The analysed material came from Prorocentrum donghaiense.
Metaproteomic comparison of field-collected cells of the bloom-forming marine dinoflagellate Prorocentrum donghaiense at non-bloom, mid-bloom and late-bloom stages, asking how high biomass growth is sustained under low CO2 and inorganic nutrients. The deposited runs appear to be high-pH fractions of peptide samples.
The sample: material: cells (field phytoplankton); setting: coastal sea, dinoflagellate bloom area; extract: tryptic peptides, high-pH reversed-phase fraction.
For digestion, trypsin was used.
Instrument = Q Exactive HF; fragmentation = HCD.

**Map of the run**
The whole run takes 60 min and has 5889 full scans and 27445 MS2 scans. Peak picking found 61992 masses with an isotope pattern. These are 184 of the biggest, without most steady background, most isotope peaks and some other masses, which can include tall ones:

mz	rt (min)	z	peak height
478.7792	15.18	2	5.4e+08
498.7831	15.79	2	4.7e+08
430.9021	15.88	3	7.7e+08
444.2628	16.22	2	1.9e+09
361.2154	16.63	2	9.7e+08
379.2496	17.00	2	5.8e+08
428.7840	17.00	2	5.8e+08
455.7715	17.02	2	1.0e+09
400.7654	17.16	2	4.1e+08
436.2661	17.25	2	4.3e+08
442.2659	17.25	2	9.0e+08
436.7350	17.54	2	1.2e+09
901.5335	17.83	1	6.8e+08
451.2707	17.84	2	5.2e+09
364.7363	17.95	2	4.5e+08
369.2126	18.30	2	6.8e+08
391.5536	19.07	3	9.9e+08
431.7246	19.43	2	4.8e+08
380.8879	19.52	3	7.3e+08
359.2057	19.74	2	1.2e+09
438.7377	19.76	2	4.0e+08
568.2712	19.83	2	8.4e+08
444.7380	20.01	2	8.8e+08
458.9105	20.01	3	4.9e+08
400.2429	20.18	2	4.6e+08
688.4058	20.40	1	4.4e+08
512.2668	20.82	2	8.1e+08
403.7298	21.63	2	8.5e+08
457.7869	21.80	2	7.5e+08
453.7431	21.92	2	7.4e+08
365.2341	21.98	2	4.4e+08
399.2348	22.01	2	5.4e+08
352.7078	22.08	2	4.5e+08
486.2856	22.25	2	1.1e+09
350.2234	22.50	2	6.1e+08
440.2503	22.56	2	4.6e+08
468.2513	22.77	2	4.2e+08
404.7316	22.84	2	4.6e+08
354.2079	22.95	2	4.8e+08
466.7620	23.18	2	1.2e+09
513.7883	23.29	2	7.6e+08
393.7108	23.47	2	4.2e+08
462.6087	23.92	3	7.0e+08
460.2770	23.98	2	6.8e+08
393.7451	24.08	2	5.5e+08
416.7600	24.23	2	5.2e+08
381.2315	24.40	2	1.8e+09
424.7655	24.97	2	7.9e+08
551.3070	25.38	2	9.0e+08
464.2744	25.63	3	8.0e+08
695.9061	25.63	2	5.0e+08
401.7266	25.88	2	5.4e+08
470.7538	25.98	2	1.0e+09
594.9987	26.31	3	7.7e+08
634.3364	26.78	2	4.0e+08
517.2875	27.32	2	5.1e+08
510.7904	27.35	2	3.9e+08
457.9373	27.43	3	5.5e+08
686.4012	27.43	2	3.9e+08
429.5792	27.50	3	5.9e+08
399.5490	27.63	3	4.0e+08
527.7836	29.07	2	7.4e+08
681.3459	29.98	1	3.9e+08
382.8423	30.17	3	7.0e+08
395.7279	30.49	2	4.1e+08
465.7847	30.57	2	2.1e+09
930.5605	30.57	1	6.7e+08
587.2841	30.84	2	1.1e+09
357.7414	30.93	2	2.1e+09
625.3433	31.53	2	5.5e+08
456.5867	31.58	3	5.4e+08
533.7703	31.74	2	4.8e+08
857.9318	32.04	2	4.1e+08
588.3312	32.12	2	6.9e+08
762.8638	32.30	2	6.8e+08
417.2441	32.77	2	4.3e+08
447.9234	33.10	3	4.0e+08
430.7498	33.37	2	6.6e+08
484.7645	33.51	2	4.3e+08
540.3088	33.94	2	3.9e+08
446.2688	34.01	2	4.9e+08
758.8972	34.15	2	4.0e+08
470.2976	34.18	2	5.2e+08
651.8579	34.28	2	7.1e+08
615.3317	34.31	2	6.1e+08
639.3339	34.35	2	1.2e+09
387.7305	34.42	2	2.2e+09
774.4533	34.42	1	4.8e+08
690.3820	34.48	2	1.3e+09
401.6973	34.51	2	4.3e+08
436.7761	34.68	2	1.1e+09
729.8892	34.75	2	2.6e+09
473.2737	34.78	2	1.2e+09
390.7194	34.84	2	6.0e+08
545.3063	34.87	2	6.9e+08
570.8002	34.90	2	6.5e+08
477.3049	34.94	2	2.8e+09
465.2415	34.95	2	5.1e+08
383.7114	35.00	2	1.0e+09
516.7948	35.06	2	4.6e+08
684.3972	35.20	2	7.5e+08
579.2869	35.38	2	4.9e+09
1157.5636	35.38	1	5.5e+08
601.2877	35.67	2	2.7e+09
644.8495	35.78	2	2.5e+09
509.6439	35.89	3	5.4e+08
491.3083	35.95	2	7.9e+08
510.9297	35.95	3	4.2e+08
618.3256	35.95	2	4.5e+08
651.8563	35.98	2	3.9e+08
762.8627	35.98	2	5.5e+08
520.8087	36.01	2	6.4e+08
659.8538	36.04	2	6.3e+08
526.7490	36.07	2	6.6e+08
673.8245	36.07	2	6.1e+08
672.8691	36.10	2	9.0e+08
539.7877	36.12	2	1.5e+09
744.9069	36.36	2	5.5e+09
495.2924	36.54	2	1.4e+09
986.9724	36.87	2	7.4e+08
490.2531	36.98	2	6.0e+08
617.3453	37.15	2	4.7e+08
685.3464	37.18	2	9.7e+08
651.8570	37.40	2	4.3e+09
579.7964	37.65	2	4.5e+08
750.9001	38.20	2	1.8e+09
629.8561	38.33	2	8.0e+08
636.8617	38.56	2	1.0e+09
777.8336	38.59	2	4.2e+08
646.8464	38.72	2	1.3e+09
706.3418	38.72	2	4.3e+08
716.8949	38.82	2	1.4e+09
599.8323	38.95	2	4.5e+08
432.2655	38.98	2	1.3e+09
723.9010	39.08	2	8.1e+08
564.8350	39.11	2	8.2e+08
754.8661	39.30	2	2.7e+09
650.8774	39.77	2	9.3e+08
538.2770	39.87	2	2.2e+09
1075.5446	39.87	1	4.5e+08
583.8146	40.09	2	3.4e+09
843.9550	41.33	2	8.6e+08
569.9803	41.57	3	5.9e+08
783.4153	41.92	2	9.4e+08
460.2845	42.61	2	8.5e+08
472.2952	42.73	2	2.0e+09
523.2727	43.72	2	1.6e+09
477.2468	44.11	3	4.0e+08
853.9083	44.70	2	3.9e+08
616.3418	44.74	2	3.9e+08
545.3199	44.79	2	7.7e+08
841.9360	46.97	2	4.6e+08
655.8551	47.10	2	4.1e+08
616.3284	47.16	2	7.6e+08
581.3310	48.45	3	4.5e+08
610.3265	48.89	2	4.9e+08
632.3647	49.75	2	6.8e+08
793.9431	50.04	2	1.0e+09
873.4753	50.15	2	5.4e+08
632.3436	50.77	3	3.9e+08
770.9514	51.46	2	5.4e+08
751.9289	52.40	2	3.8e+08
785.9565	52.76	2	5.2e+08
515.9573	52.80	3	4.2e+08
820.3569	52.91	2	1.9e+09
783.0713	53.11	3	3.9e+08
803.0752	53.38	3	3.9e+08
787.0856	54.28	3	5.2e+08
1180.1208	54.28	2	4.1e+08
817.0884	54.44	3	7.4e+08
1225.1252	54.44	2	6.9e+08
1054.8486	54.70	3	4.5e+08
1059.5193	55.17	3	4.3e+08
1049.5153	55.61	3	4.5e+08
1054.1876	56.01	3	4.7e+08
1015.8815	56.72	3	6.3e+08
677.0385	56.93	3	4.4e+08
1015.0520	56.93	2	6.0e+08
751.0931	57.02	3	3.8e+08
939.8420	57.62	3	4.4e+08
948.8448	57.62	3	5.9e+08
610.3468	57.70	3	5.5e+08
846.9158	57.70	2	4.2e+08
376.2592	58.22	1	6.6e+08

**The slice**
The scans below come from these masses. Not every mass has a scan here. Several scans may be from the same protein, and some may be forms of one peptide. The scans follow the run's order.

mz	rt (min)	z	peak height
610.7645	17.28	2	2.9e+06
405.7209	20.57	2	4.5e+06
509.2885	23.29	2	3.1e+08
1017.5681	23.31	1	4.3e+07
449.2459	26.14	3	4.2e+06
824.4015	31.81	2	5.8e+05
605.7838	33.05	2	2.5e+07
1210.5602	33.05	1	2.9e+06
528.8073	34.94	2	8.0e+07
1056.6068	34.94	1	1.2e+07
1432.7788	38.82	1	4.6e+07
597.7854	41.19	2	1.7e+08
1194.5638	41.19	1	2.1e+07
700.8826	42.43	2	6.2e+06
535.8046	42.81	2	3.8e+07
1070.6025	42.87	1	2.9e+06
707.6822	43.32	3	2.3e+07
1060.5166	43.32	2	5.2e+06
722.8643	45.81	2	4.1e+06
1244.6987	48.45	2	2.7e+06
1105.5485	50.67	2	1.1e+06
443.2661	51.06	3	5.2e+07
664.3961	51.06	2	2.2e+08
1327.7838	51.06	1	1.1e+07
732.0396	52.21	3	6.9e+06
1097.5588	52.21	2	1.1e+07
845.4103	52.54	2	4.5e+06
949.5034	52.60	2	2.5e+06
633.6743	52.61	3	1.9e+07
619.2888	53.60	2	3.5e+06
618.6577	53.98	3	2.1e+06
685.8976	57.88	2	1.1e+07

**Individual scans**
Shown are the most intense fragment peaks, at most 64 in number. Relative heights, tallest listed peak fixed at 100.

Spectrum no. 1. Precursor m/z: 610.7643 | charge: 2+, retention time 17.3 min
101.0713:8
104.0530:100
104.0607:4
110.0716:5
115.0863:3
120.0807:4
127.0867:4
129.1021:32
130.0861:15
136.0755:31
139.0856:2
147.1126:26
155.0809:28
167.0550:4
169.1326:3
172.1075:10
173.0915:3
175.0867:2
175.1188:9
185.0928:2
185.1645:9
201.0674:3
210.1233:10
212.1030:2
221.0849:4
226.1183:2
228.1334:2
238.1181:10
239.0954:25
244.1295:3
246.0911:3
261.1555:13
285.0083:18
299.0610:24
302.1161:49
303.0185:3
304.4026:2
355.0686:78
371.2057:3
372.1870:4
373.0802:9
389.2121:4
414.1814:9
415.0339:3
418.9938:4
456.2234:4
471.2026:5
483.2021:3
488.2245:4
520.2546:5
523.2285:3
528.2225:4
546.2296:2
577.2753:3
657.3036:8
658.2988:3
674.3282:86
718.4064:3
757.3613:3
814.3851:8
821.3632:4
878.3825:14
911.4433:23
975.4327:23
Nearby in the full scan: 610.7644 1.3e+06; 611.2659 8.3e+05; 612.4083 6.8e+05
Peak assignments: 147.1126 is y1 +K, 261.1555 is y2 +N, 389.2121 is y3 +Q, 520.2546 is y4 +M, 577.2753 is y5 +G, 674.3282 is y6 +P, 821.3632 is y7 +M[Oxidation], 878.3825 is y8 +G, 975.4327 is y9 +P, 488.2245 is y9++, 246.0911 is b3 +GGM, 129.1021 is y1-H2O, 130.0861 is y1-NH3, 244.1295 is y2-NH3, 371.2057 is y3-H2O, 372.1870 is y3-NH3, 657.3036 is y6-NH3, 757.3613 is y7-CH4SO, 814.3851 is y8-CH4SO, 911.4433 is y9-CH4SO, 456.2234 is y9-CH4SO++, 483.2021 is b6-CH4SO, 302.1161 is int(PGM[Oxidation]), 414.1814 is int(PGMQ), 528.2225 is int(PGMQN), 101.0713 is Q immonium, 104.0530 is M immonium
Best match: GGMPGM[Oxidation]PGMQNK (0.99)
From: a variant or close relative of AAA+ ATPase domain-containing protein (PCOR1329_LOCUS67048, A0ABN9WG62, Prorocentrum cordatum)

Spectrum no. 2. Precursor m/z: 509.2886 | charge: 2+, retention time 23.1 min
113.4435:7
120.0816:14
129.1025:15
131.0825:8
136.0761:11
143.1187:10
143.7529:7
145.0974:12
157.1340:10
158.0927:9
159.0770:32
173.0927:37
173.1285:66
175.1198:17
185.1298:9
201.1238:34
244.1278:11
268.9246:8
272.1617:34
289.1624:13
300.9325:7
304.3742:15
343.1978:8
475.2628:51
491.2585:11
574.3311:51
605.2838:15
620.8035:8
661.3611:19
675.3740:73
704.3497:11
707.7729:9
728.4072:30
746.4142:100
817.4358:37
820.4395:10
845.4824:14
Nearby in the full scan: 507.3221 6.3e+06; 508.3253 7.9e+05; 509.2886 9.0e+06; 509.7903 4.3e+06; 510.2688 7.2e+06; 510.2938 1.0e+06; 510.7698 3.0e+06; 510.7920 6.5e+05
Peak assignments: 175.1198 is y1 +R, 289.1624 is y3 +GG, 475.2628 is y5 +SV, 574.3311 is y6 +V, 675.3740 is y7 +T, 746.4142 is y8 +A, 159.0770 is b2 +TG, 272.1617 is b3 +I, 343.1978 is b4 +A, 158.0927 is y1-NH3, 728.4072 is y8-H2O, 131.0825 is a2, 145.0974 is int(AT-CO), 157.1340 is int(IA-CO), 173.0927 is int(AT), 173.1285 is int(TV-CO), 185.1298 is int(IA), 201.1238 is int(TV), 244.1278 is int(SVG)
Best match: TGIATVSVGGR (0.99)
From: AAA+ ATPase domain-containing protein (PCOR1329_LOCUS67048, A0ABN9WG62, Prorocentrum cordatum)

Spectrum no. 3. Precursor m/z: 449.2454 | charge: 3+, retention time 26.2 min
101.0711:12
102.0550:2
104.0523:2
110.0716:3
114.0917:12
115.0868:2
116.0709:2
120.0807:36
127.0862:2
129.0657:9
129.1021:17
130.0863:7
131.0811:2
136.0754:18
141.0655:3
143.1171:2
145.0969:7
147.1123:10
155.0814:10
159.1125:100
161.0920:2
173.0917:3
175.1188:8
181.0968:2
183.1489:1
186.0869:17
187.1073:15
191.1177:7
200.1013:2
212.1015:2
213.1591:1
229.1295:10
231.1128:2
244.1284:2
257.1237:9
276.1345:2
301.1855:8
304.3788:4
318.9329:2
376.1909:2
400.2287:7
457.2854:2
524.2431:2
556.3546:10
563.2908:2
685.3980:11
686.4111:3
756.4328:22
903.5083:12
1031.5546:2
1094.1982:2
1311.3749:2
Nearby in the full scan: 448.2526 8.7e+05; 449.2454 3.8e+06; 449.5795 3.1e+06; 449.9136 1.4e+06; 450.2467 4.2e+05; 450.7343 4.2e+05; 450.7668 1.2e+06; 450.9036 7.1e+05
Peak assignments: 147.1123 is y1 +K, 301.1855 is y3 +PG, 457.2854 is y4 +R, 556.3546 is y5 +V, 685.3980 is y6 +E, 756.4328 is y7 +A, 903.5083 is y8 +F, 1031.5546 is y10 +GA, 187.1073 is b2 +SV, 244.1284 is b3 +G, 129.1021 is y1-H2O, 130.0863 is y1-NH3, 563.2908 is b12-NH3++, 159.1125 is a2, 101.0711 is int(GA-CO), 127.0862 is int(PG-CO), 129.0657 is int(GA), 155.0814 is int(PG), 186.0869 is int(GAG), 200.1013 is int(AGA), 257.1237 is int(GAGA), 276.1345 is int(GAF), 102.0550 is E immonium, 120.0807 is F immonium
Best match: SVGAGAFAEVRPGK (0.99)
From: Protein kinase domain-containing protein (PCOR1329_LOCUS75847, A0ABN9XDU8, Prorocentrum cordatum)

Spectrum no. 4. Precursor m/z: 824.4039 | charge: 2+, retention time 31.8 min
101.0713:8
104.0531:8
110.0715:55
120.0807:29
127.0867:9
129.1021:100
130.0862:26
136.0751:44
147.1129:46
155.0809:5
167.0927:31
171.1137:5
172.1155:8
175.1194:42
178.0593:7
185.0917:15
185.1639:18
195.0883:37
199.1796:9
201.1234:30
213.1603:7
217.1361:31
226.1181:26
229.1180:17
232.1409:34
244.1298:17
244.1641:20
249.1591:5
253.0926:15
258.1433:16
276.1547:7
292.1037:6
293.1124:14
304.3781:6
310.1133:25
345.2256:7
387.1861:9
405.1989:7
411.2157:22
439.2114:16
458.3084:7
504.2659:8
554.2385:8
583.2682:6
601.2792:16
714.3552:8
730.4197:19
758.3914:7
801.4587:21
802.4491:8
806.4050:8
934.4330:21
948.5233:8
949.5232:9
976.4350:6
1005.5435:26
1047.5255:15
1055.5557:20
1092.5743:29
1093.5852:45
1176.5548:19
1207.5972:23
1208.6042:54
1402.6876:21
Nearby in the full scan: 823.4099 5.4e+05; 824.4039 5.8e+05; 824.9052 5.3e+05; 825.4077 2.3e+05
Peak assignments: 147.1129 is y1 +K, 276.1547 is y2 +E, 405.1989 is y3 +E, 504.2659 is y4 +V, 934.4330 is y8, 1047.5255 is y9 +I, 1176.5548 is y10 +E, 229.1180 is b2 +DL, 601.2792 is b5 +DKE, 714.3552 is b6 +I, 129.1021 is y1-H2O, 130.0862 is y1-NH3, 258.1433 is y2-H2O, 387.1861 is y3-H2O, 583.2682 is b5-H2O, 201.1234 is a2
Best match: DLDKEITEAEVEEK (0.99)
From: a variant or close relative of Uncharacterized protein (PCOR1329_LOCUS11266, A0ABN9QEU9, Prorocentrum cordatum)

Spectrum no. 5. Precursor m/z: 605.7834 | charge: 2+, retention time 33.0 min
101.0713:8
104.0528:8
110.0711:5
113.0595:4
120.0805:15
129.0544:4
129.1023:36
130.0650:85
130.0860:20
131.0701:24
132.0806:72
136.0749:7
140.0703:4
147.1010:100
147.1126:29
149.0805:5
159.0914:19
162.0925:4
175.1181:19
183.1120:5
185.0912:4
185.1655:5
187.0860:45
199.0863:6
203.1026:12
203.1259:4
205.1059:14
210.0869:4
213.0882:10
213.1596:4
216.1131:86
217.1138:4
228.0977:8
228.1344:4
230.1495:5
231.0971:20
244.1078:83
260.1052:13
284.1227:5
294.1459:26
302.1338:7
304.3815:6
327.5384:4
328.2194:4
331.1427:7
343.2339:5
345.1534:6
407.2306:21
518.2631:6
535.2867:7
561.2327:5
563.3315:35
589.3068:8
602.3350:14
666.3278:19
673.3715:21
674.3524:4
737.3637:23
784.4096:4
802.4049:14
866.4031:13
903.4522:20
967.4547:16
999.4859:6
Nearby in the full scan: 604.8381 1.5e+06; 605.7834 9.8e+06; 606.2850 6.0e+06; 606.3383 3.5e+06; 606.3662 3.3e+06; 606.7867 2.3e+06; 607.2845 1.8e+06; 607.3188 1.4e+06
Peak assignments: 147.1126 is y1 +K, 294.1459 is y2 +M[Oxidation], 407.2306 is y3 +L, 535.2867 is y4 +Q, 666.3278 is y5 +M, 737.3637 is y6 +A, 866.4031 is y7 +E, 967.4547 is y8 +T, 244.1078 is b2 +GW, 345.1534 is b3 +T, 129.1023 is y1-H2O, 130.0860 is y1-NH3, 230.1495 is y2-CH4SO, 343.2339 is y3-CH4SO, 518.2631 is y4-NH3, 802.4049 is y7-CH4SO, 903.4522 is y8-CH4SO, 216.1131 is a2, 284.1227 is int(TEA-H2O), 302.1338 is int(TEA), 331.1427 is int(AMQ), 101.0713 is Q immonium, 104.0528 is M immonium, 159.0914 is W immonium, 217.1138 is a2 M+1
Best match: GWTEAMQLM[Oxidation]K (0.99)
From: peptidylprolyl isomerase (PCOR1329_LOCUS66596, A0ABN9WI33, Prorocentrum cordatum)

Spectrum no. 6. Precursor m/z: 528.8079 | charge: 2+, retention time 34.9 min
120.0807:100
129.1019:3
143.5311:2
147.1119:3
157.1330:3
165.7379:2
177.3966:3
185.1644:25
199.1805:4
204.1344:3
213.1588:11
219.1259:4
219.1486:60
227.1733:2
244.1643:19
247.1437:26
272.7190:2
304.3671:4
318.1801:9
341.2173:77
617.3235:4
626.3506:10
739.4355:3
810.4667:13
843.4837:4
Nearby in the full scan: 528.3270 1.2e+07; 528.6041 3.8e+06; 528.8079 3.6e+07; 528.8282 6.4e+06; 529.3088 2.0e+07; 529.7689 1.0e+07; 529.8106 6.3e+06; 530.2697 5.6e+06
Peak assignments: 147.1119 is y1 +K, 244.1643 is y2 +P, 341.2173 is y3 +P, 626.3506 is y6 +GID, 739.4355 is y7 +L, 810.4667 is y8 +A, 247.1437 is b2 +FV, 318.1801 is b3 +A, 129.1019 is y1-H2O, 219.1486 is a2, 120.0807 is F immonium
Best match: FVALGIDPPK (0.99)
From: AAA+ ATPase domain-containing protein (PCOR1329_LOCUS42811, A0ABN9TWX9, Prorocentrum cordatum)

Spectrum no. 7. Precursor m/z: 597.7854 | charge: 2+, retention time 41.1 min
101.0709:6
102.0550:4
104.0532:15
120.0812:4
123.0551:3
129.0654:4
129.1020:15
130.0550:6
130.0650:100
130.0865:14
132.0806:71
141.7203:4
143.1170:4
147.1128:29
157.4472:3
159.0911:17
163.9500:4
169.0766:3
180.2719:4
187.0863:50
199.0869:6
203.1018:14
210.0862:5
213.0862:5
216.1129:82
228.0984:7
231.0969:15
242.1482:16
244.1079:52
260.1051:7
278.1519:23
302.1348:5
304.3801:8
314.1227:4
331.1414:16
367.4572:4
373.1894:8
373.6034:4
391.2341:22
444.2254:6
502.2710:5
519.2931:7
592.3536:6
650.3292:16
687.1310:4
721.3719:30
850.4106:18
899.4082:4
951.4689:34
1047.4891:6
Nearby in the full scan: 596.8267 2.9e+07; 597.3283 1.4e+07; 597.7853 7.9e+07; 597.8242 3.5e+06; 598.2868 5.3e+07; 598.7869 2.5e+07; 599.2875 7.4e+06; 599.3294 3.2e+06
Compared with scan 5, this peptide measures about 16.00 Da lighter. Shared peaks include that scan's b2 and y1. Moved by the same mass: that scan's y2 to 278.1519, y3 to 391.2341, y4 to 519.2931, y5 to 650.3292, y6 to 721.3719.
Peak assignments: 147.1128 is y1 +K, 278.1519 is y2 +M, 391.2341 is y3 +L, 519.2931 is y4 +Q, 650.3292 is y5 +M, 721.3719 is y6 +A, 850.4106 is y7 +E, 951.4689 is y8 +T, 244.1079 is b2 +GW, 129.1020 is y1-H2O, 130.0865 is y1-NH3, 502.2710 is y4-NH3, 899.4082 is b8-H2O, 216.1129 is a2, 203.1018 is int(TE-CO), 213.0862 is int(TE-H2O), 231.0969 is int(TE), 242.1482 is int(QL), 260.1051 is int(MQ), 302.1348 is int(TEA), 331.1414 is int(AMQ), 373.1894 is int(MQL), 444.2254 is int(AMQL), 101.0709 is Q immonium, 102.0550 is E immonium, 104.0532 is M immonium, 159.0911 is W immonium
Best match: GWTEAMQLMK (0.99)
From: peptidylprolyl isomerase (PCOR1329_LOCUS66596, A0ABN9WI33, Prorocentrum cordatum)

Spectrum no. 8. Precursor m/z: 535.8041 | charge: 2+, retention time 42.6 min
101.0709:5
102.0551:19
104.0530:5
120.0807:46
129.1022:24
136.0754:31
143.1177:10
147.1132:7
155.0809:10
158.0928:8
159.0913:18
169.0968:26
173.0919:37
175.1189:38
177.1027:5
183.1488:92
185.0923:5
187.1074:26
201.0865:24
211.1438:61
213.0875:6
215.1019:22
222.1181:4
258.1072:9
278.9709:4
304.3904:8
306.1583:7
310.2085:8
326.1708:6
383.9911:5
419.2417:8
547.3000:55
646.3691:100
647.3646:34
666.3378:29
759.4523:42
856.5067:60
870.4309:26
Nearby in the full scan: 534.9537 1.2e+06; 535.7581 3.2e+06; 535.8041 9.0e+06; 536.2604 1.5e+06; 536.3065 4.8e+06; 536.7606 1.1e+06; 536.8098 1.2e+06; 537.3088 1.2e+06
Peak assignments: 175.1189 is y1 +R, 306.1583 is y2 +M, 419.2417 is y3 +L, 547.3000 is y4 +Q, 646.3691 is y5 +V, 759.4523 is y6 +L, 856.5067 is y7 +P, 215.1019 is b2 +VD, 158.0928 is y1-NH3, 187.1074 is a2, 326.1708 is int(DPL), 101.0709 is Q immonium, 104.0530 is M immonium
Best match: VDPLVQLMR (0.99)
From: AAA+ ATPase domain-containing protein (PCOR1329_LOCUS61818, A0ABN9VZQ6, Prorocentrum cordatum)

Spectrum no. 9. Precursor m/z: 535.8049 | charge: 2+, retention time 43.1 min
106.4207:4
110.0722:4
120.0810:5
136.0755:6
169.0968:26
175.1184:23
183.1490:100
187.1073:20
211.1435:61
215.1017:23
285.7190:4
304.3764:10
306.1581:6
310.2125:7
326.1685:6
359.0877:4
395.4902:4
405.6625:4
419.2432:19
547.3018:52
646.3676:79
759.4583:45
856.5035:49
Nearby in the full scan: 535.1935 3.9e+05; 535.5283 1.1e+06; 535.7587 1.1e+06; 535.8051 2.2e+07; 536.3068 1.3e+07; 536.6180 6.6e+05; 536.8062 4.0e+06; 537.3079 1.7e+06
Same precursor as scan 8. The peaks in common include that scan's b2, y1, y2, y3, y4, y5, y6 and y7.
Peak assignments: 175.1184 is y1 +R, 306.1581 is y2 +M, 419.2432 is y3 +L, 547.3018 is y4 +Q, 646.3676 is y5 +V, 759.4583 is y6 +L, 856.5035 is y7 +P, 215.1017 is b2 +VD, 187.1073 is a2, 183.1490 is int(PL-CO), 211.1435 is int(PL), 310.2125 is int(PLV), 326.1685 is int(DPL)
Best match: VDPLVQLMR (0.99)
From: AAA+ ATPase domain-containing protein (PCOR1329_LOCUS61818, A0ABN9VZQ6, Prorocentrum cordatum)

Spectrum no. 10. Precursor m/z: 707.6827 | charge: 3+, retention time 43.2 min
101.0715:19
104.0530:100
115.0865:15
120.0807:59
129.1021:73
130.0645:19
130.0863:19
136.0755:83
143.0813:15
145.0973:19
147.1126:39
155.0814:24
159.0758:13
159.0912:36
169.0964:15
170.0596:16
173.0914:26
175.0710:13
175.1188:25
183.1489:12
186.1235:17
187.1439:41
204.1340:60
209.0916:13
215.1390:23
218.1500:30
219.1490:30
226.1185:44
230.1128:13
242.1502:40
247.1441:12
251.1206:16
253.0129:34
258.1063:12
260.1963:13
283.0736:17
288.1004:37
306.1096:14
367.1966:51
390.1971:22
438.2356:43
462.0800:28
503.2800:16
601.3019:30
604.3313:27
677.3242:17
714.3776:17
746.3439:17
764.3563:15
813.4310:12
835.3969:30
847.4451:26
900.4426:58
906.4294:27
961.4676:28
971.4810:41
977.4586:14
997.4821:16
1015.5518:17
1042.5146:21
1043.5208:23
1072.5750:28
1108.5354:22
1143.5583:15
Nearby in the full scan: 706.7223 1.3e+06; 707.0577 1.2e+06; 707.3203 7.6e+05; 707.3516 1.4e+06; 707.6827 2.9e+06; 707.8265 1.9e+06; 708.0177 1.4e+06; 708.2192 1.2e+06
Peak assignments: 147.1126 is y1 +K, 204.1340 is y2 +G, 367.1966 is y3 +Y, 438.2356 is y4 +A, 601.3019 is y5 +Y, 714.3776 is y6 +L, 900.4426 is y8 +GE, 971.4810 is y9 +A, 1042.5146 is y10 +A, 186.1235 is b2 +GK, 961.4676 is b10, 129.1021 is y1-H2O, 130.0863 is y1-NH3, 677.3242 is y14-NH3++, 169.0964 is b2-NH3, 226.1185 is b3-NH3, 977.4586 is b20-H2O++, 258.1063 is int(AAD), 101.0715 is Q immonium, 136.0755 is Y immonium, 1043.5208 is y10 M+1
Best match: GKGDYVQAAADAAGELYAYGK as its M+3 isotope (0.99)
From: Phosphoribosyl-AMP cyclohydrolase (PCOR1329_LOCUS21886, A0ABN9RNZ8, Prorocentrum cordatum)

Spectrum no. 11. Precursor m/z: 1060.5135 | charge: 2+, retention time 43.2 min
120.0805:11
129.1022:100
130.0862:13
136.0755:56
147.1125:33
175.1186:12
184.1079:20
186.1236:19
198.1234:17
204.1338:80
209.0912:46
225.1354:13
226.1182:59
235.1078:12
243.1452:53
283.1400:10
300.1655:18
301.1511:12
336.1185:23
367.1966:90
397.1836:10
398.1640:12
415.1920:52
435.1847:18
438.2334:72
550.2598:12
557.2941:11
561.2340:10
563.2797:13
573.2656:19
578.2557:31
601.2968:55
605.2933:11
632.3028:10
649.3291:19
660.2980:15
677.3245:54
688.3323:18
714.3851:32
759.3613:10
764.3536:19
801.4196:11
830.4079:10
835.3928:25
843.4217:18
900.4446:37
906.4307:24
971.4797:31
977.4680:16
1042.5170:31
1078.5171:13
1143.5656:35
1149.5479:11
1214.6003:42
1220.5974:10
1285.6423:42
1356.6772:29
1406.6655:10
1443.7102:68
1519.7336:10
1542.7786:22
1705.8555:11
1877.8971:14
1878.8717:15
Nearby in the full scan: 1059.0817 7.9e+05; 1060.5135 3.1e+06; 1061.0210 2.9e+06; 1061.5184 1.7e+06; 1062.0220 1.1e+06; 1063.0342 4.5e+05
Peak assignments: 147.1125 is y1 +K, 204.1338 is y2 +G, 367.1966 is y3 +Y, 438.2334 is y4 +A, 601.2968 is y5 +Y, 714.3851 is y6 +L, 843.4217 is y7 +E, 900.4446 is y8 +G, 971.4797 is y9 +A, 1042.5170 is y10 +A, 186.1236 is b2 +GK, 243.1452 is b3 +G, 759.3613 is b16++, 129.1022 is y1-H2O, 130.0862 is y1-NH3, 677.3245 is y14-NH3++, 225.1354 is b3-H2O, 226.1182 is b3-NH3, 235.1078 is int(YA), 301.1511 is int(KGD), 336.1185 is int(GDY), 435.1847 is int(GDYV), 136.0755 is Y immonium
Best match: GKGDYVQAAADAAGELYAYGK as its M+2 isotope (0.99)
From: Phosphoribosyl-AMP cyclohydrolase (PCOR1329_LOCUS21886, A0ABN9RNZ8, Prorocentrum cordatum)

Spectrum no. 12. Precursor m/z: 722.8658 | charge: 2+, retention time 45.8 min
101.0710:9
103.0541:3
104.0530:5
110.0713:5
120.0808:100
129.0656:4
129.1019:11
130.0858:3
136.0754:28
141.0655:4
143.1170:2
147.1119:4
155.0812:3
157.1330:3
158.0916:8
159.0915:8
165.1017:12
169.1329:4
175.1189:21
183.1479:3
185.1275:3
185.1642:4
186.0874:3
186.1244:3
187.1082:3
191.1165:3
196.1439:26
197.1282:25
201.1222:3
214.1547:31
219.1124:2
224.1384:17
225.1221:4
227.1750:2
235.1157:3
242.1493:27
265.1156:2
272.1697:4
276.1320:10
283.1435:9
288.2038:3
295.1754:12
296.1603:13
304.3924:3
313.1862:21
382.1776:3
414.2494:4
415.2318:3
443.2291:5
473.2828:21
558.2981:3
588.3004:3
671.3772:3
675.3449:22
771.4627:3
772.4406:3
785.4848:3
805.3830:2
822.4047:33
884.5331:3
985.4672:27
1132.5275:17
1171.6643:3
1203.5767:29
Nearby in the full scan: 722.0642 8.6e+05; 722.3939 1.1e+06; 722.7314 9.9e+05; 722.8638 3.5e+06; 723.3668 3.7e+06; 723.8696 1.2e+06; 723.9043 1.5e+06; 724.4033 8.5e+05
Peak assignments: 175.1189 is y1 +R, 288.2038 is y2 +L, 473.2828 is y4 +AN, 588.3004 is y5 +D, 675.3449 is y6 +S, 822.4047 is y7 +F, 985.4672 is y8 +Y, 1132.5275 is y9 +F, 1203.5767 is y10 +A, 242.1493 is b2 +QL, 313.1862 is b3 +A, 158.0916 is y1-NH3, 805.3830 is y7-NH3, 224.1384 is b2-H2O, 225.1221 is b2-NH3, 295.1754 is b3-H2O, 296.1603 is b3-NH3, 443.2291 is b4-NH3, 101.0710 is a1, 214.1547 is a2, 157.1330 is int(LA-CO), 185.1275 is int(LA), 186.0874 is int(AN), 191.1165 is int(AF-CO), 219.1124 is int(AF), 382.1776 is int(AFY), 120.0808 is F immonium, 136.0754 is Y immonium
Best match: QLAFYFSDANLR (0.99)
From: HTH La-type RNA-binding domain-containing protein (PCOR1329_LOCUS21712, A0ABN9RKX5, Prorocentrum cordatum)

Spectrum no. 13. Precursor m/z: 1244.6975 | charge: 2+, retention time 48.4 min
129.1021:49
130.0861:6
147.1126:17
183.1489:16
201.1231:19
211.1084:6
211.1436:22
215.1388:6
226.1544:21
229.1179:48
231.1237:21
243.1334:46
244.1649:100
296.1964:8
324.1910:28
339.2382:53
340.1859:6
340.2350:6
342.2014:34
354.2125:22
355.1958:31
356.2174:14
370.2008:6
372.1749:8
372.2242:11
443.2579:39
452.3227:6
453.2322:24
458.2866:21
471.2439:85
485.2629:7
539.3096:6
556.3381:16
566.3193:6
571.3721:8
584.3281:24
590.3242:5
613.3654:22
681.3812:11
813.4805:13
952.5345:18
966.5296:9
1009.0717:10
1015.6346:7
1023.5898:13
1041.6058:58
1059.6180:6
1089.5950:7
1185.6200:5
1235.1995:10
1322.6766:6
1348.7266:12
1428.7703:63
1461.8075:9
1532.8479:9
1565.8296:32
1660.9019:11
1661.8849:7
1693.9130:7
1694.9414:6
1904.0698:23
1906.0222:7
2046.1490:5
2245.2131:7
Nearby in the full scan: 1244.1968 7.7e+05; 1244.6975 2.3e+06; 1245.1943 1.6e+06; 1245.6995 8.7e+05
Peak assignments: 147.1126 is y1 +K, 244.1649 is y2 +P, 372.2242 is y3 +Q, 443.2579 is y4 +A, 613.3654 is y6 +GI, 813.4805 is y8 +SL, 1089.5950 is y10 +FE, 1428.7703 is y13 +PEI, 1565.8296 is y14 +H, 1693.9130 is y15 +K, 1904.0698 is y17 +PI, 952.5345 is y17++, 1009.0717 is y18++ +L, 229.1179 is b2 +EV, 342.2014 is b3 +I, 471.2439 is b4 +E, 584.3281 is b5 +L, 681.3812 is b6 +P, 1059.6180 is b9 +IKH, 966.5296 is b17++, 129.1021 is y1-H2O, 130.0861 is y1-NH3, 226.1544 is y2-H2O, 354.2125 is y3-H2O, 355.1958 is y3-NH3, 211.1084 is b2-H2O, 324.1910 is b3-H2O, 453.2322 is b4-H2O, 566.3193 is b5-H2O, 1041.6058 is b9-H2O, 201.1231 is a2, 1235.1995 is precursor-H2O++, 183.1489 is int(LP-CO), 211.1436 is int(LP), 215.1388 is int(IE-CO), 243.1334 is int(IE), 339.2382 is int(PIK), 340.1859 is int(ELP), 356.2174 is int(IEL), 452.3227 is int(LPIK)
Best match: EVIELPIKHPEIFESLGIAQPK as its M+1 isotope (0.99)
From: AAA+ ATPase domain-containing protein (PCOR1329_LOCUS61818, A0ABN9VZQ6, Prorocentrum cordatum)

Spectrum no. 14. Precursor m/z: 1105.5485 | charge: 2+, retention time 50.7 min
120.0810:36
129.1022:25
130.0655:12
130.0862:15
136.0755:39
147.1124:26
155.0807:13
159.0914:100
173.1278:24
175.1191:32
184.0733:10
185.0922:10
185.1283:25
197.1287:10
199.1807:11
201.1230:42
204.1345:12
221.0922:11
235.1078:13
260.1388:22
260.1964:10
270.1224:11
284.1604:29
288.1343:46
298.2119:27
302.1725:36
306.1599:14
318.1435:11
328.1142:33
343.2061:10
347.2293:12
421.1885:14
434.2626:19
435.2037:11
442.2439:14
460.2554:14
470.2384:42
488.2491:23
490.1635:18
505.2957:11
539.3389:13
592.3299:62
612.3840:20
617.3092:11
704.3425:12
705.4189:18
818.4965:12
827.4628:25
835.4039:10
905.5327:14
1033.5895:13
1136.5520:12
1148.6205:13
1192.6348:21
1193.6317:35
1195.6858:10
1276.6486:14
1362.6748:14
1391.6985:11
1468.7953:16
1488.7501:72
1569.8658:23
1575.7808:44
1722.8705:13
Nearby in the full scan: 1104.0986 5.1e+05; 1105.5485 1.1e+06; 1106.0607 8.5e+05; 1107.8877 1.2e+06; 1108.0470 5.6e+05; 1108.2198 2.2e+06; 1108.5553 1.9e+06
Peak assignments: 147.1124 is y1 +K, 260.1964 is y2 +L, 347.2293 is y3 +S, 434.2626 is y4 +S, 505.2957 is y5 +A, 592.3299 is y6 +S, 705.4189 is y7 +I, 818.4965 is y8 +L, 905.5327 is y9 +S, 1033.5895 is y10 +Q, 1148.6205 is y11 +D, 1391.6985 is y13 +DQ, 1488.7501 is y14 +P, 1575.7808 is y15 +S, 1722.8705 is y16 +F, 201.1230 is b2 +SL, 302.1725 is b3 +T, 488.2491 is b4 +W, 129.1022 is y1-H2O, 130.0862 is y1-NH3, 284.1604 is b3-H2O, 470.2384 is b4-H2O, 617.3092 is b5-H2O, 704.3425 is b6-H2O, 173.1278 is a2, 460.2554 is a4, 185.0922 is int(SP), 235.1078 is int(FS), 260.1388 is int(TW-CO), 270.1224 is int(TW-H2O), 288.1343 is int(TW), 421.1885 is int(WFS), 435.2037 is int(TWF), 120.0810 is F immonium, 159.0914 is W immonium
Best match: SLTWFSPDQDQSLISASSLK (0.99)
From: AAA+ ATPase domain-containing protein (PCOR1329_LOCUS67048, A0ABN9WG62, Prorocentrum cordatum)

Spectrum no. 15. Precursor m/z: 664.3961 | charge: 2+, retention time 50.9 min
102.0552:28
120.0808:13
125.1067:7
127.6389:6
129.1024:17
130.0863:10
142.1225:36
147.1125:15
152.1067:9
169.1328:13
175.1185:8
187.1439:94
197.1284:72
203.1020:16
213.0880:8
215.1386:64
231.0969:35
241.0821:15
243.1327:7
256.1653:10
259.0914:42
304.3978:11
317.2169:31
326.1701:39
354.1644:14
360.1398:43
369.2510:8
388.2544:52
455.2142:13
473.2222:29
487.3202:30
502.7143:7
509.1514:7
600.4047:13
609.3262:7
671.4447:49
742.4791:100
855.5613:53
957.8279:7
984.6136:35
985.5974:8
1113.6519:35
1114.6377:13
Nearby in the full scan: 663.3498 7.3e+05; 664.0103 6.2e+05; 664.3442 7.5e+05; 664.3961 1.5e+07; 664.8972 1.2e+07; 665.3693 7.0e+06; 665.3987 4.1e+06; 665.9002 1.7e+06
Peak assignments: 147.1125 is y1 +K, 317.2169 is y3 +GI, 388.2544 is y4 +A, 487.3202 is y5 +V, 600.4047 is y6 +L, 671.4447 is y7 +A, 742.4791 is y8 +A, 855.5613 is y9 +I, 984.6136 is y10 +E, 1113.6519 is y11 +E, 215.1386 is b2 +LT, 473.2222 is b4 +EE, 129.1024 is y1-H2O, 130.0863 is y1-NH3, 197.1284 is b2-H2O, 326.1701 is b3-H2O, 455.2142 is b4-H2O, 187.1439 is a2, 203.1020 is int(TE-CO), 213.0880 is int(TE-H2O), 231.0969 is int(TE), 241.0821 is int(EE-H2O), 243.1327 is int(EI), 256.1653 is int(IAA), 259.0914 is int(EE), 360.1398 is int(TEE), 369.2510 is int(IAAL), 102.0552 is E immonium
Best match: LTEEIAALVAGIK (0.99)
From: Uncharacterized protein (PCOR1329_LOCUS11266, A0ABN9QEU9, Prorocentrum cordatum)

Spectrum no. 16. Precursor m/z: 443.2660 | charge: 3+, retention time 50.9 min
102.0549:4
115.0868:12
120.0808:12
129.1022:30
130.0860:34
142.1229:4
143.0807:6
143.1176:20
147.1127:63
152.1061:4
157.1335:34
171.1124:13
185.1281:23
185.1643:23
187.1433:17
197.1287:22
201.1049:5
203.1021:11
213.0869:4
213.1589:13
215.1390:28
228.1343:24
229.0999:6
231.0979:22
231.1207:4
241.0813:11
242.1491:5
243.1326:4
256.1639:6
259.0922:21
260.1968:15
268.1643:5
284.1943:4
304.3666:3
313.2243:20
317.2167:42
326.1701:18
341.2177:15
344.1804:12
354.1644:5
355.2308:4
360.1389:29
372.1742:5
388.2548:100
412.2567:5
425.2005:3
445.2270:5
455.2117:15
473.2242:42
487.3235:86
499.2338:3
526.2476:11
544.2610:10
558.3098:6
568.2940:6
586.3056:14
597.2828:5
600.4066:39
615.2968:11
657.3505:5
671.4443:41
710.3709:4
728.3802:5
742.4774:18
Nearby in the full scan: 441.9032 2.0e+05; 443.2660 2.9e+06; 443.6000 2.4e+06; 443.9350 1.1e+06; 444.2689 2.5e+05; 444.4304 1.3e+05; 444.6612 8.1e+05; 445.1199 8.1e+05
The same neutral mass as scan 15, in a different charge state and at about the same time. Recurring here: scan 15's b4, y1, y3, y4, y5, y6, y7 and y8.
Peak assignments: 147.1127 is y1 +K, 260.1968 is y2 +I, 317.2167 is y3 +G, 388.2548 is y4 +A, 487.3235 is y5 +V, 600.4066 is y6 +L, 671.4443 is y7 +A, 742.4774 is y8 +A, 215.1390 is b2 +LT, 344.1804 is b3 +E, 473.2242 is b4 +E, 586.3056 is b5 +I, 657.3505 is b6 +A, 728.3802 is b7 +A, 129.1022 is y1-H2O, 130.0860 is y1-NH3, 197.1287 is b2-H2O, 326.1701 is b3-H2O, 455.2117 is b4-H2O, 568.2940 is b5-H2O, 710.3709 is b7-H2O, 187.1433 is a2, 445.2270 is a4, 558.3098 is a5, 115.0868 is int(AA-CO), 143.0807 is int(AA), 143.1176 is int(VA-CO), 157.1335 is int(IA-CO), 171.1124 is int(VA), 185.1281 is int(IA), 185.1643 is int(LV-CO), 203.1021 is int(TE-CO), 213.0869 is int(TE-H2O), 213.1589 is int(LV), 228.1343 is int(VAG), 231.0979 is int(TE), 241.0813 is int(EE-H2O), 242.1491 is int(AGI), 243.1326 is int(EI), 256.1639 is int(IAA), 259.0922 is int(EE), 284.1943 is int(ALV), 341.2177 is int(LVAG), 354.1644 is int(EEI-H2O), 355.2308 is int(AALV), 360.1389 is int(TEE), 372.1742 is int(EEI), 102.0549 is E immonium
Best match: LTEEIAALVAGIK (0.99)
From: Uncharacterized protein (PCOR1329_LOCUS11266, A0ABN9QEU9, Prorocentrum cordatum)

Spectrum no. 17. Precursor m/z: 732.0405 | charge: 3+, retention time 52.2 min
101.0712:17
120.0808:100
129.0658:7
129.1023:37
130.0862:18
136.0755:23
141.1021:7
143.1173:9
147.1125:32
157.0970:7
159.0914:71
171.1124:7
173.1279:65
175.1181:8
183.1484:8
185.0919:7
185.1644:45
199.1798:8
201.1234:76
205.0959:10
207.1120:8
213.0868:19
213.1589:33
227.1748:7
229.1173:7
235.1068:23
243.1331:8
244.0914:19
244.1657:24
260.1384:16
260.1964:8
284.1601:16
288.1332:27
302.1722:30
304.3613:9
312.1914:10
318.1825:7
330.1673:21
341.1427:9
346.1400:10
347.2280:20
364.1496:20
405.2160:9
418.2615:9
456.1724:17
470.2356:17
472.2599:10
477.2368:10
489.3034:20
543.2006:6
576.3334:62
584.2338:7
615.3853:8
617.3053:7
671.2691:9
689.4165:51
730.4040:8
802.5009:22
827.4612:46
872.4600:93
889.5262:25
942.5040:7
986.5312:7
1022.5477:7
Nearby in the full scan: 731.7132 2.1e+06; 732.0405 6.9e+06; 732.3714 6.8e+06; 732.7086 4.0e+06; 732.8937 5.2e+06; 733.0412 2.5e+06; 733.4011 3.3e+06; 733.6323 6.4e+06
Peak assignments: 147.1125 is y1 +K, 260.1964 is y2 +L, 347.2280 is y3 +S, 418.2615 is y4 +A, 489.3034 is y5 +A, 576.3334 is y6 +S, 689.4165 is y7 +I, 802.5009 is y8 +L, 889.5262 is y9 +S, 201.1234 is b2 +SL, 302.1722 is b3 +T, 129.1023 is y1-H2O, 130.0862 is y1-NH3, 284.1601 is b3-H2O, 470.2356 is b4-H2O, 617.3053 is b5-H2O, 173.1279 is a2, 157.0970 is int(SP-CO), 185.0919 is int(SP), 199.1798 is int(LI-CO), 207.1120 is int(FS-CO), 213.0868 is int(PD), 227.1748 is int(LI), 235.1068 is int(FS), 244.0914 is int(DQ), 260.1384 is int(TW-CO), 288.1332 is int(TW), 341.1427 is int(PDQ), 456.1724 is int(PDQD), 584.2338 is int(PDQDQ), 101.0712 is Q immonium, 120.0808 is F immonium, 159.0914 is W immonium
Best match: SLTWFSPDQDQSLISAASLK (0.99)
From: a variant or close relative of AAA+ ATPase domain-containing protein (PCOR1329_LOCUS67048, A0ABN9WG62, Prorocentrum cordatum)

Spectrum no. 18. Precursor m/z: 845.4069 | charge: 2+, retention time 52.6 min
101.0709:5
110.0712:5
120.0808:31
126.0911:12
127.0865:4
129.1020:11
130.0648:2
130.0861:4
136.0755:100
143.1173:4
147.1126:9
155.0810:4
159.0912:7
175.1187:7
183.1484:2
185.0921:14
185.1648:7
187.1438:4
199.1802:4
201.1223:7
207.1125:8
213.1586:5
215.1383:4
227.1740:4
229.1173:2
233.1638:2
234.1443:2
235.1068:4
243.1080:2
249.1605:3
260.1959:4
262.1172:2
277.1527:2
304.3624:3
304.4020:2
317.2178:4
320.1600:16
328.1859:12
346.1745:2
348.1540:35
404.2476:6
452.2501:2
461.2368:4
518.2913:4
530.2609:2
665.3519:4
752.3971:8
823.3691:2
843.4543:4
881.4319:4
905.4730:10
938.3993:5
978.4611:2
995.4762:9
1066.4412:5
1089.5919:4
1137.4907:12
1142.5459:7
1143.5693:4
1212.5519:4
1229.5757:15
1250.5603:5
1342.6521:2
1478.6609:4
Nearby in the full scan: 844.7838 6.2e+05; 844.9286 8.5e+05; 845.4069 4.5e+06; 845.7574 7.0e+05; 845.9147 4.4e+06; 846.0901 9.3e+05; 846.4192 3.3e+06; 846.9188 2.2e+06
Peak assignments: 147.1126 is y1 +K, 260.1959 is y2 +L, 317.2178 is y3 +G, 404.2476 is y4 +S, 518.2913 is y5 +N, 665.3519 is y6 +F, 752.3971 is y7 +S, 881.4319 is y8 +E, 995.4762 is y9 +N, 1142.5459 is y10 +F, 1229.5757 is y11 +S, 1342.6521 is y12 +L, 185.0921 is b2 +[Acetyl]-AA, 348.1540 is b3 +Y, 461.2368 is b4 +L, 129.1020 is y1-H2O, 130.0861 is y1-NH3, 978.4611 is y9-NH3, 1212.5519 is y11-NH3, 530.2609 is b5-H2O, 320.1600 is a3, 201.1223 is int(LS), 207.1125 is int(AY-CO), 235.1068 is int(AY), 249.1605 is int(YL-CO), 262.1172 is int(FN), 277.1527 is int(YL), 120.0808 is F immonium, 136.0755 is Y immonium
Best match: [Acetyl]-AAYLSFNESFNSGLK (0.99)
From: Eukaryotic translation initiation factor 4E (PCOR1329_LOCUS41803, A0ABN9TS45, Prorocentrum cordatum)

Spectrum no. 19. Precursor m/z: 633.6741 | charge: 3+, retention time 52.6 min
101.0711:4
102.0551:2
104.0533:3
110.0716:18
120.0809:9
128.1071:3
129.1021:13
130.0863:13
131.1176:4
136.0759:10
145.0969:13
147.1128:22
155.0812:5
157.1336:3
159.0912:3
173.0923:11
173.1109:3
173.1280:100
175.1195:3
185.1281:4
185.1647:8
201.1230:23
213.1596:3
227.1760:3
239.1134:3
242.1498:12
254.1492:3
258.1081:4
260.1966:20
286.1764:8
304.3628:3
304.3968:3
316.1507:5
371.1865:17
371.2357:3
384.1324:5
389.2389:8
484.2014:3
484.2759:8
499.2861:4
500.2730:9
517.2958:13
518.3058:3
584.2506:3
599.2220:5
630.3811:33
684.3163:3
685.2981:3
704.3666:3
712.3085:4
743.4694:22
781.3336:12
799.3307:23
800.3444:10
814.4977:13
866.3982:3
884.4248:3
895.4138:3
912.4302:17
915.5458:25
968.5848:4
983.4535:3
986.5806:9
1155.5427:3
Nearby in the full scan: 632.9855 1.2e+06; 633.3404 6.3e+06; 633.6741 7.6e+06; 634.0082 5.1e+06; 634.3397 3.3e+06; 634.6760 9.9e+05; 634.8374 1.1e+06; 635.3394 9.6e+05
Peak assignments: 147.1128 is y1 +K, 260.1966 is y2 +I, 389.2389 is y3 +E, 517.2958 is y4 +Q, 630.3811 is y5 +L, 743.4694 is y6 +L, 814.4977 is y7 +A, 915.5458 is y8 +T, 986.5806 is y9 +A, 201.1230 is b2 +SI, 316.1507 is b3 +D, 584.2506 is b5 +MH, 685.2981 is b6 +T, 799.3307 is b7 +N, 912.4302 is b8 +I, 983.4535 is b9 +A, 1155.5427 is b11 +TA, 129.1021 is y1-H2O, 130.0863 is y1-NH3, 371.2357 is y3-H2O, 499.2861 is y4-H2O, 500.2730 is y4-NH3, 968.5848 is y9-H2O, 781.3336 is b7-H2O, 173.1280 is a2, 884.4248 is a8, 145.0969 is int(AT-CO), 155.0812 is int(AT-H2O), 157.1336 is int(IA-CO), 173.0923 is int(AT), 185.1281 is int(IA), 227.1760 is int(LL), 239.1134 is int(HT), 242.1498 is int(LQ), 258.1081 is int(QE), 286.1764 is int(IAT), 384.1324 is int(DMH), 484.2759 is int(LLQE), 101.0711 is Q immonium, 102.0551 is E immonium, 104.0533 is M immonium, 110.0716 is H immonium
Best match: SIDMHTNIATALLQEIK as its M+1 isotope (0.99)
From: Uncharacterized protein (PCOR1329_LOCUS14918, A0ABN9QX51, Prorocentrum cordatum)

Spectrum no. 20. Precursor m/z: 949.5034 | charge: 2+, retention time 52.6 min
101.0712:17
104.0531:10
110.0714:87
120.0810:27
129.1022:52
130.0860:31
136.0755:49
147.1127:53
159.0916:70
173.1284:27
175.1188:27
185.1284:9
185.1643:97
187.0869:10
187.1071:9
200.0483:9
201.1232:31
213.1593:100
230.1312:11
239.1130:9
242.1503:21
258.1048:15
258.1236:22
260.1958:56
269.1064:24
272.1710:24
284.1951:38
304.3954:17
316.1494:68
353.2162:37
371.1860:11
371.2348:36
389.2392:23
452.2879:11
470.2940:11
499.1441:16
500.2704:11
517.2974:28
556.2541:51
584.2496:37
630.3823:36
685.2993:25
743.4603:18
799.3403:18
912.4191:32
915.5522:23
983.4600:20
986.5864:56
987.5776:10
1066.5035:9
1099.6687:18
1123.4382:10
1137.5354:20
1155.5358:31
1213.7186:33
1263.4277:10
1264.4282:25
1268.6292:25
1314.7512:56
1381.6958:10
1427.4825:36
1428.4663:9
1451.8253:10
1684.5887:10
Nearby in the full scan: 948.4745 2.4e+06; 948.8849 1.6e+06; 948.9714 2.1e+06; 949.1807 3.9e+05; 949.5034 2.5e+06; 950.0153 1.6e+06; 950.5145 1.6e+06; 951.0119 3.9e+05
Peak assignments: 147.1127 is y1 +K, 260.1958 is y2 +I, 389.2392 is y3 +E, 517.2974 is y4 +Q, 630.3823 is y5 +L, 743.4603 is y6 +L, 915.5522 is y8 +TA, 986.5864 is y9 +A, 1099.6687 is y10 +I, 1213.7186 is y11 +N, 1314.7512 is y12 +T, 1451.8253 is y13 +H, 201.1232 is b2 +SI, 316.1494 is b3 +D, 584.2496 is b5 +MH, 685.2993 is b6 +T, 799.3403 is b7 +N, 912.4191 is b8 +I, 983.4600 is b9 +A, 1155.5358 is b11 +TA, 1268.6292 is b12 +L, 129.1022 is y1-H2O, 130.0860 is y1-NH3, 500.2704 is y4-NH3, 1066.5035 is b10-H2O, 1137.5354 is b11-H2O, 173.1284 is a2, 556.2541 is a5, 185.1284 is int(IA), 239.1130 is int(HT), 242.1503 is int(LQ), 269.1064 is int(MH), 101.0712 is Q immonium, 104.0531 is M immonium, 110.0714 is H immonium
Best match: SIDMHTNIATALLQEIK (0.99)
From: Uncharacterized protein (PCOR1329_LOCUS14918, A0ABN9QX51, Prorocentrum cordatum)

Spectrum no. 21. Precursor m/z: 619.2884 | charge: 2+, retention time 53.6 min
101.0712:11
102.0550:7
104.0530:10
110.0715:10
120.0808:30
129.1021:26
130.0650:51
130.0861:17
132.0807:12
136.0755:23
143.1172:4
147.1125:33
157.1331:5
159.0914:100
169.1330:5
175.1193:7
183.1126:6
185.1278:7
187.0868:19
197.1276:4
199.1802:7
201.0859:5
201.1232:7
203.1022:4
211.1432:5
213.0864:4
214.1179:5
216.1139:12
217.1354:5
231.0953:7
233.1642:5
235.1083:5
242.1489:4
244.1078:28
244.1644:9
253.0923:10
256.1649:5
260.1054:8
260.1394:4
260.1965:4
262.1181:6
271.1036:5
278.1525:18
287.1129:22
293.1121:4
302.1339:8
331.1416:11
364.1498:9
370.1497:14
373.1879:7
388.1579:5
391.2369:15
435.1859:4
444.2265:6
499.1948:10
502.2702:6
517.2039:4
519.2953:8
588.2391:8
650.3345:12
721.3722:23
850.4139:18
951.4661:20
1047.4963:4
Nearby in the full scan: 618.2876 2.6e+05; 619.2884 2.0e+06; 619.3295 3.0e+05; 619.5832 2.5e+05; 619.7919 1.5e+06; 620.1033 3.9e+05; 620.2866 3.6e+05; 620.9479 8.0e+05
Relative to scan 7, this peptide measures about 43.01 Da heavier. The peaks in common include that scan's y1, y2, y3, y4, y5, y6, y7 and y8. Shifted by that mass: scan 7's b2 to 287.1129.
Peak assignments: 147.1125 is y1 +K, 278.1525 is y2 +M, 391.2369 is y3 +L, 519.2953 is y4 +Q, 650.3345 is y5 +M, 721.3722 is y6 +A, 850.4139 is y7 +E, 951.4661 is y8 +T, 287.1129 is b2 +[Carbamyl]-GW, 388.1579 is b3 +T, 517.2039 is b4 +E, 588.2391 is b5 +A, 129.1021 is y1-H2O, 130.0861 is y1-NH3, 502.2702 is y4-NH3, 370.1497 is b3-H2O, 499.1948 is b4-H2O, 201.0859 is int(EA), 203.1022 is int(TE-CO), 213.0864 is int(TE-H2O), 231.0953 is int(TE), 242.1489 is int(QL), 260.1054 is int(MQ), 302.1339 is int(TEA), 331.1416 is int(AMQ), 373.1879 is int(MQL), 444.2265 is int(AMQL), 101.0712 is Q immonium, 102.0550 is E immonium, 104.0530 is M immonium, 159.0914 is W immonium
Best match: [Carbamyl]-GWTEAMQLMK (0.90)
From: peptidylprolyl isomerase (PCOR1329_LOCUS66596, A0ABN9WI33, Prorocentrum cordatum)

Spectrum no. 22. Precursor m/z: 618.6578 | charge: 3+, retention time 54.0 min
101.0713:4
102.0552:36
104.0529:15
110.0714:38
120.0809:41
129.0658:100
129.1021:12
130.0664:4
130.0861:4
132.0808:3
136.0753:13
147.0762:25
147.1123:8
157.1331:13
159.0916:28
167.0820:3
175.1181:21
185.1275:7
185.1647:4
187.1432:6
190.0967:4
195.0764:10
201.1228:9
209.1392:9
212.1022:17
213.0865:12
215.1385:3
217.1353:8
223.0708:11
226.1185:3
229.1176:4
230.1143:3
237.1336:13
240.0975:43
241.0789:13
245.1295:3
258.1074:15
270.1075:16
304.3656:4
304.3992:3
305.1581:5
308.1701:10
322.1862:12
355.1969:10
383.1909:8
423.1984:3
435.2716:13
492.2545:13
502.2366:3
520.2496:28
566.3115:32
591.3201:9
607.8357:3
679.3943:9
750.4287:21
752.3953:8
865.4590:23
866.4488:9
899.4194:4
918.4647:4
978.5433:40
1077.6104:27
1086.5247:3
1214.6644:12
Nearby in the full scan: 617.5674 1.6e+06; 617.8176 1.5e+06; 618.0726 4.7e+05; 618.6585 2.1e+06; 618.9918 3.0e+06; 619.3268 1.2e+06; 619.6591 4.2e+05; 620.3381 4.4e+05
Peak assignments: 175.1181 is y1 +R, 322.1862 is y2 +F, 435.2716 is y3 +I, 566.3115 is y4 +M, 679.3943 is y5 +I, 750.4287 is y6 +A, 865.4590 is y7 +D, 978.5433 is y8 +I, 1077.6104 is y9 +V, 1214.6644 is y10 +H, 607.8357 is y10++, 258.1074 is b2 +EQ, 305.1581 is y2-NH3, 240.0975 is b2-H2O, 241.0789 is b2-NH3, 1086.5247 is b10-H2O, 102.0552 is a1, 230.1143 is a2, 157.1331 is int(AI-CO), 185.1275 is int(AI), 201.1228 is int(ID-CO), 209.1392 is int(HV-CO), 213.0865 is int(PD), 217.1353 is int(IM-CO), 226.1185 is int(QP), 229.1176 is int(ID), 237.1336 is int(HV), 245.1295 is int(IM), 270.1075 is int(PDG), 308.1701 is int(GLH), 383.1909 is int(PDGL), 423.1984 is int(DGLH), 520.2496 is int(PDGLH), 101.0713 is Q immonium, 104.0529 is M immonium, 110.0714 is H immonium, 120.0809 is F immonium
Best match: EQPDGLHVIDAIMIFR (0.99)
From: Eukaryotic translation initiation factor 4E (PCOR1329_LOCUS41803, A0ABN9TS45, Prorocentrum cordatum)

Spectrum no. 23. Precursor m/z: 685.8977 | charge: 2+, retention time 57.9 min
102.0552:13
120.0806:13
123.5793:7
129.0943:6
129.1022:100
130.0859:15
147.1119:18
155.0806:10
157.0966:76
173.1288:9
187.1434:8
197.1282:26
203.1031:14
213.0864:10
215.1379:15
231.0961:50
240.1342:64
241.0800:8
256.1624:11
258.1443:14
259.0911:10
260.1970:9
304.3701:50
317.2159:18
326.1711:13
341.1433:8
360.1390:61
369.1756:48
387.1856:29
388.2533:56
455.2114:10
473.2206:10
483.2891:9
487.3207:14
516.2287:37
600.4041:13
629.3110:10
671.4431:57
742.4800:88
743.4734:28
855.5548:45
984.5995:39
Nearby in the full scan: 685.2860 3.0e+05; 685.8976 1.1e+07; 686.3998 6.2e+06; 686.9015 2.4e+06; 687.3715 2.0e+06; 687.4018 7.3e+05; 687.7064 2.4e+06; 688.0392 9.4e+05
Relative to scan 15, the neutral mass is about 43.00 Da heavier. The peaks in common include scan 15's y3, y4, y5, y6, y7, y8, y9 and y10. Moved by the same mass: scan 15's b2 to 258.1443, b4 to 516.2287.
Peak assignments: 147.1119 is y1 +K, 260.1970 is y2 +I, 317.2159 is y3 +G, 388.2533 is y4 +A, 487.3207 is y5 +V, 600.4041 is y6 +L, 671.4431 is y7 +A, 742.4800 is y8 +A, 855.5548 is y9 +I, 984.5995 is y10 +E, 157.0966 is b1 +[Carbamyl]-L, 258.1443 is b2 +T, 387.1856 is b3 +E, 516.2287 is b4 +E, 629.3110 is b5 +I, 130.0859 is y1-NH3, 240.1342 is b2-H2O, 369.1756 is b3-H2O, 129.1022 is a1, 203.1031 is int(TE-CO), 213.0864 is int(TE-H2O), 231.0961 is int(TE), 241.0800 is int(EE-H2O), 256.1624 is int(IAA), 259.0911 is int(EE), 360.1390 is int(TEE), 473.2206 is int(TEEI), 102.0552 is E immonium
Best match: [Carbamyl]-LTEEIAALVAGIK (0.90)
From: Uncharacterized protein (PCOR1329_LOCUS11266, A0ABN9QEU9, Prorocentrum cordatum)

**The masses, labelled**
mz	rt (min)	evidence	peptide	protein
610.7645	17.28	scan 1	GGMPGM[Oxidation]PGMQNK	a variant or close relative of AAA+ ATPase domain-containing protein (A0ABN9WG62)
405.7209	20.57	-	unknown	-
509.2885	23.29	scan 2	TGIATVSVGGR	AAA+ ATPase domain-containing protein (A0ABN9WG62)
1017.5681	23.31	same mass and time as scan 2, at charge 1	TGIATVSVGGR	AAA+ ATPase domain-containing protein (A0ABN9WG62)
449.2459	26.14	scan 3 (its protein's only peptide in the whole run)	SVGAGAFAEVRPGK	Protein kinase domain-containing protein (A0ABN9XDU8) (rests on one peptide)
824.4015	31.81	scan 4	DLDKEITEAEVEEK	a variant or close relative of Uncharacterized protein (A0ABN9QEU9)
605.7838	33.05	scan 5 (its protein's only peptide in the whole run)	GWTEAMQLM[Oxidation]K	peptidylprolyl isomerase (A0ABN9WI33) (rests on one peptide)
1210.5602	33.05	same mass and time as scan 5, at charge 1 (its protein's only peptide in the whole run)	GWTEAMQLM[Oxidation]K	peptidylprolyl isomerase (A0ABN9WI33) (rests on one peptide)
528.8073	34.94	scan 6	FVALGIDPPK	AAA+ ATPase domain-containing protein (A0ABN9TWX9)
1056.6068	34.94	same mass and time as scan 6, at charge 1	FVALGIDPPK	AAA+ ATPase domain-containing protein (A0ABN9TWX9)
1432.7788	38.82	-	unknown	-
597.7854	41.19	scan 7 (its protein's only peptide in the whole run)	GWTEAMQLMK	peptidylprolyl isomerase (A0ABN9WI33) (rests on one peptide)
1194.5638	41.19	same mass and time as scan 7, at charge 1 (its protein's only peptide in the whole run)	GWTEAMQLMK	peptidylprolyl isomerase (A0ABN9WI33) (rests on one peptide)
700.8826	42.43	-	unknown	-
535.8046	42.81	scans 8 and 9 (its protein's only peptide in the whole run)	VDPLVQLMR	AAA+ ATPase domain-containing protein (A0ABN9VZQ6) (rests on one peptide)
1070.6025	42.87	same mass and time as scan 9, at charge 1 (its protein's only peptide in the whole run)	VDPLVQLMR	AAA+ ATPase domain-containing protein (A0ABN9VZQ6) (rests on one peptide)
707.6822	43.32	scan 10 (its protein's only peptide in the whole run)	GKGDYVQAAADAAGELYAYGK as its M+3 isotope	Phosphoribosyl-AMP cyclohydrolase (A0ABN9RNZ8) (rests on one peptide)
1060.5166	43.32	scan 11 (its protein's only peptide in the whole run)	GKGDYVQAAADAAGELYAYGK as its M+2 isotope	Phosphoribosyl-AMP cyclohydrolase (A0ABN9RNZ8) (rests on one peptide)
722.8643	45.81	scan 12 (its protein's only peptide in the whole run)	QLAFYFSDANLR	HTH La-type RNA-binding domain-containing protein (A0ABN9RKX5) (rests on one peptide)
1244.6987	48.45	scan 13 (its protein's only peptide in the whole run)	EVIELPIKHPEIFESLGIAQPK as its M+1 isotope	AAA+ ATPase domain-containing protein (A0ABN9VZQ6) (rests on one peptide)
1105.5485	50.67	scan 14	SLTWFSPDQDQSLISASSLK	AAA+ ATPase domain-containing protein (A0ABN9WG62)
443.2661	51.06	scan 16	LTEEIAALVAGIK	Uncharacterized protein (A0ABN9QEU9)
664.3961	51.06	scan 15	LTEEIAALVAGIK	Uncharacterized protein (A0ABN9QEU9)
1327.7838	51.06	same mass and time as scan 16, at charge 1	LTEEIAALVAGIK	Uncharacterized protein (A0ABN9QEU9)
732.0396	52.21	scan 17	SLTWFSPDQDQSLISAASLK	a variant or close relative of AAA+ ATPase domain-containing protein (A0ABN9WG62)
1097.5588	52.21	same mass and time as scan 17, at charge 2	SLTWFSPDQDQSLISAASLK	a variant or close relative of AAA+ ATPase domain-containing protein (A0ABN9WG62)
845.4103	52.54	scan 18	[Acetyl]-AAYLSFNESFNSGLK	Eukaryotic translation initiation factor 4E (A0ABN9TS45)
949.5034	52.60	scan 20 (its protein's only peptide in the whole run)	SIDMHTNIATALLQEIK	Uncharacterized protein (A0ABN9QX51) (rests on one peptide)
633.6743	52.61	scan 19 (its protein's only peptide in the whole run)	SIDMHTNIATALLQEIK as its M+1 isotope	Uncharacterized protein (A0ABN9QX51) (rests on one peptide)
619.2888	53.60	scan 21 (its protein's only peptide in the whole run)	[Carbamyl]-GWTEAMQLMK	peptidylprolyl isomerase (A0ABN9WI33) (rests on one peptide)
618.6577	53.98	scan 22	EQPDGLHVIDAIMIFR	Eukaryotic translation initiation factor 4E (A0ABN9TS45)
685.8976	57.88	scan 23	[Carbamyl]-LTEEIAALVAGIK	Uncharacterized protein (A0ABN9QEU9)

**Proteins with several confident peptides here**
- Scans 1, 2, 14 and 17: 4 peptides of AAA+ ATPase domain-containing protein (PCOR1329_LOCUS67048, A0ABN9WG62, Prorocentrum cordatum) or of its close relatives.
- Scans 4, 15, 16 and 23: 2 peptides of Uncharacterized protein (PCOR1329_LOCUS11266, A0ABN9QEU9, Prorocentrum cordatum) or of its close relatives.
- Scans 8, 9 and 13: 2 peptides of AAA+ ATPase domain-containing protein (PCOR1329_LOCUS61818, A0ABN9VZQ6, Prorocentrum cordatum). These scans cover residues 121-129 and 153-174 of its 396 residues.
- Scans 18 and 22: 2 peptides of Eukaryotic translation initiation factor 4E (PCOR1329_LOCUS41803, A0ABN9TS45, Prorocentrum cordatum). These scans cover residues 2-16 and 93-108 of its 226 residues.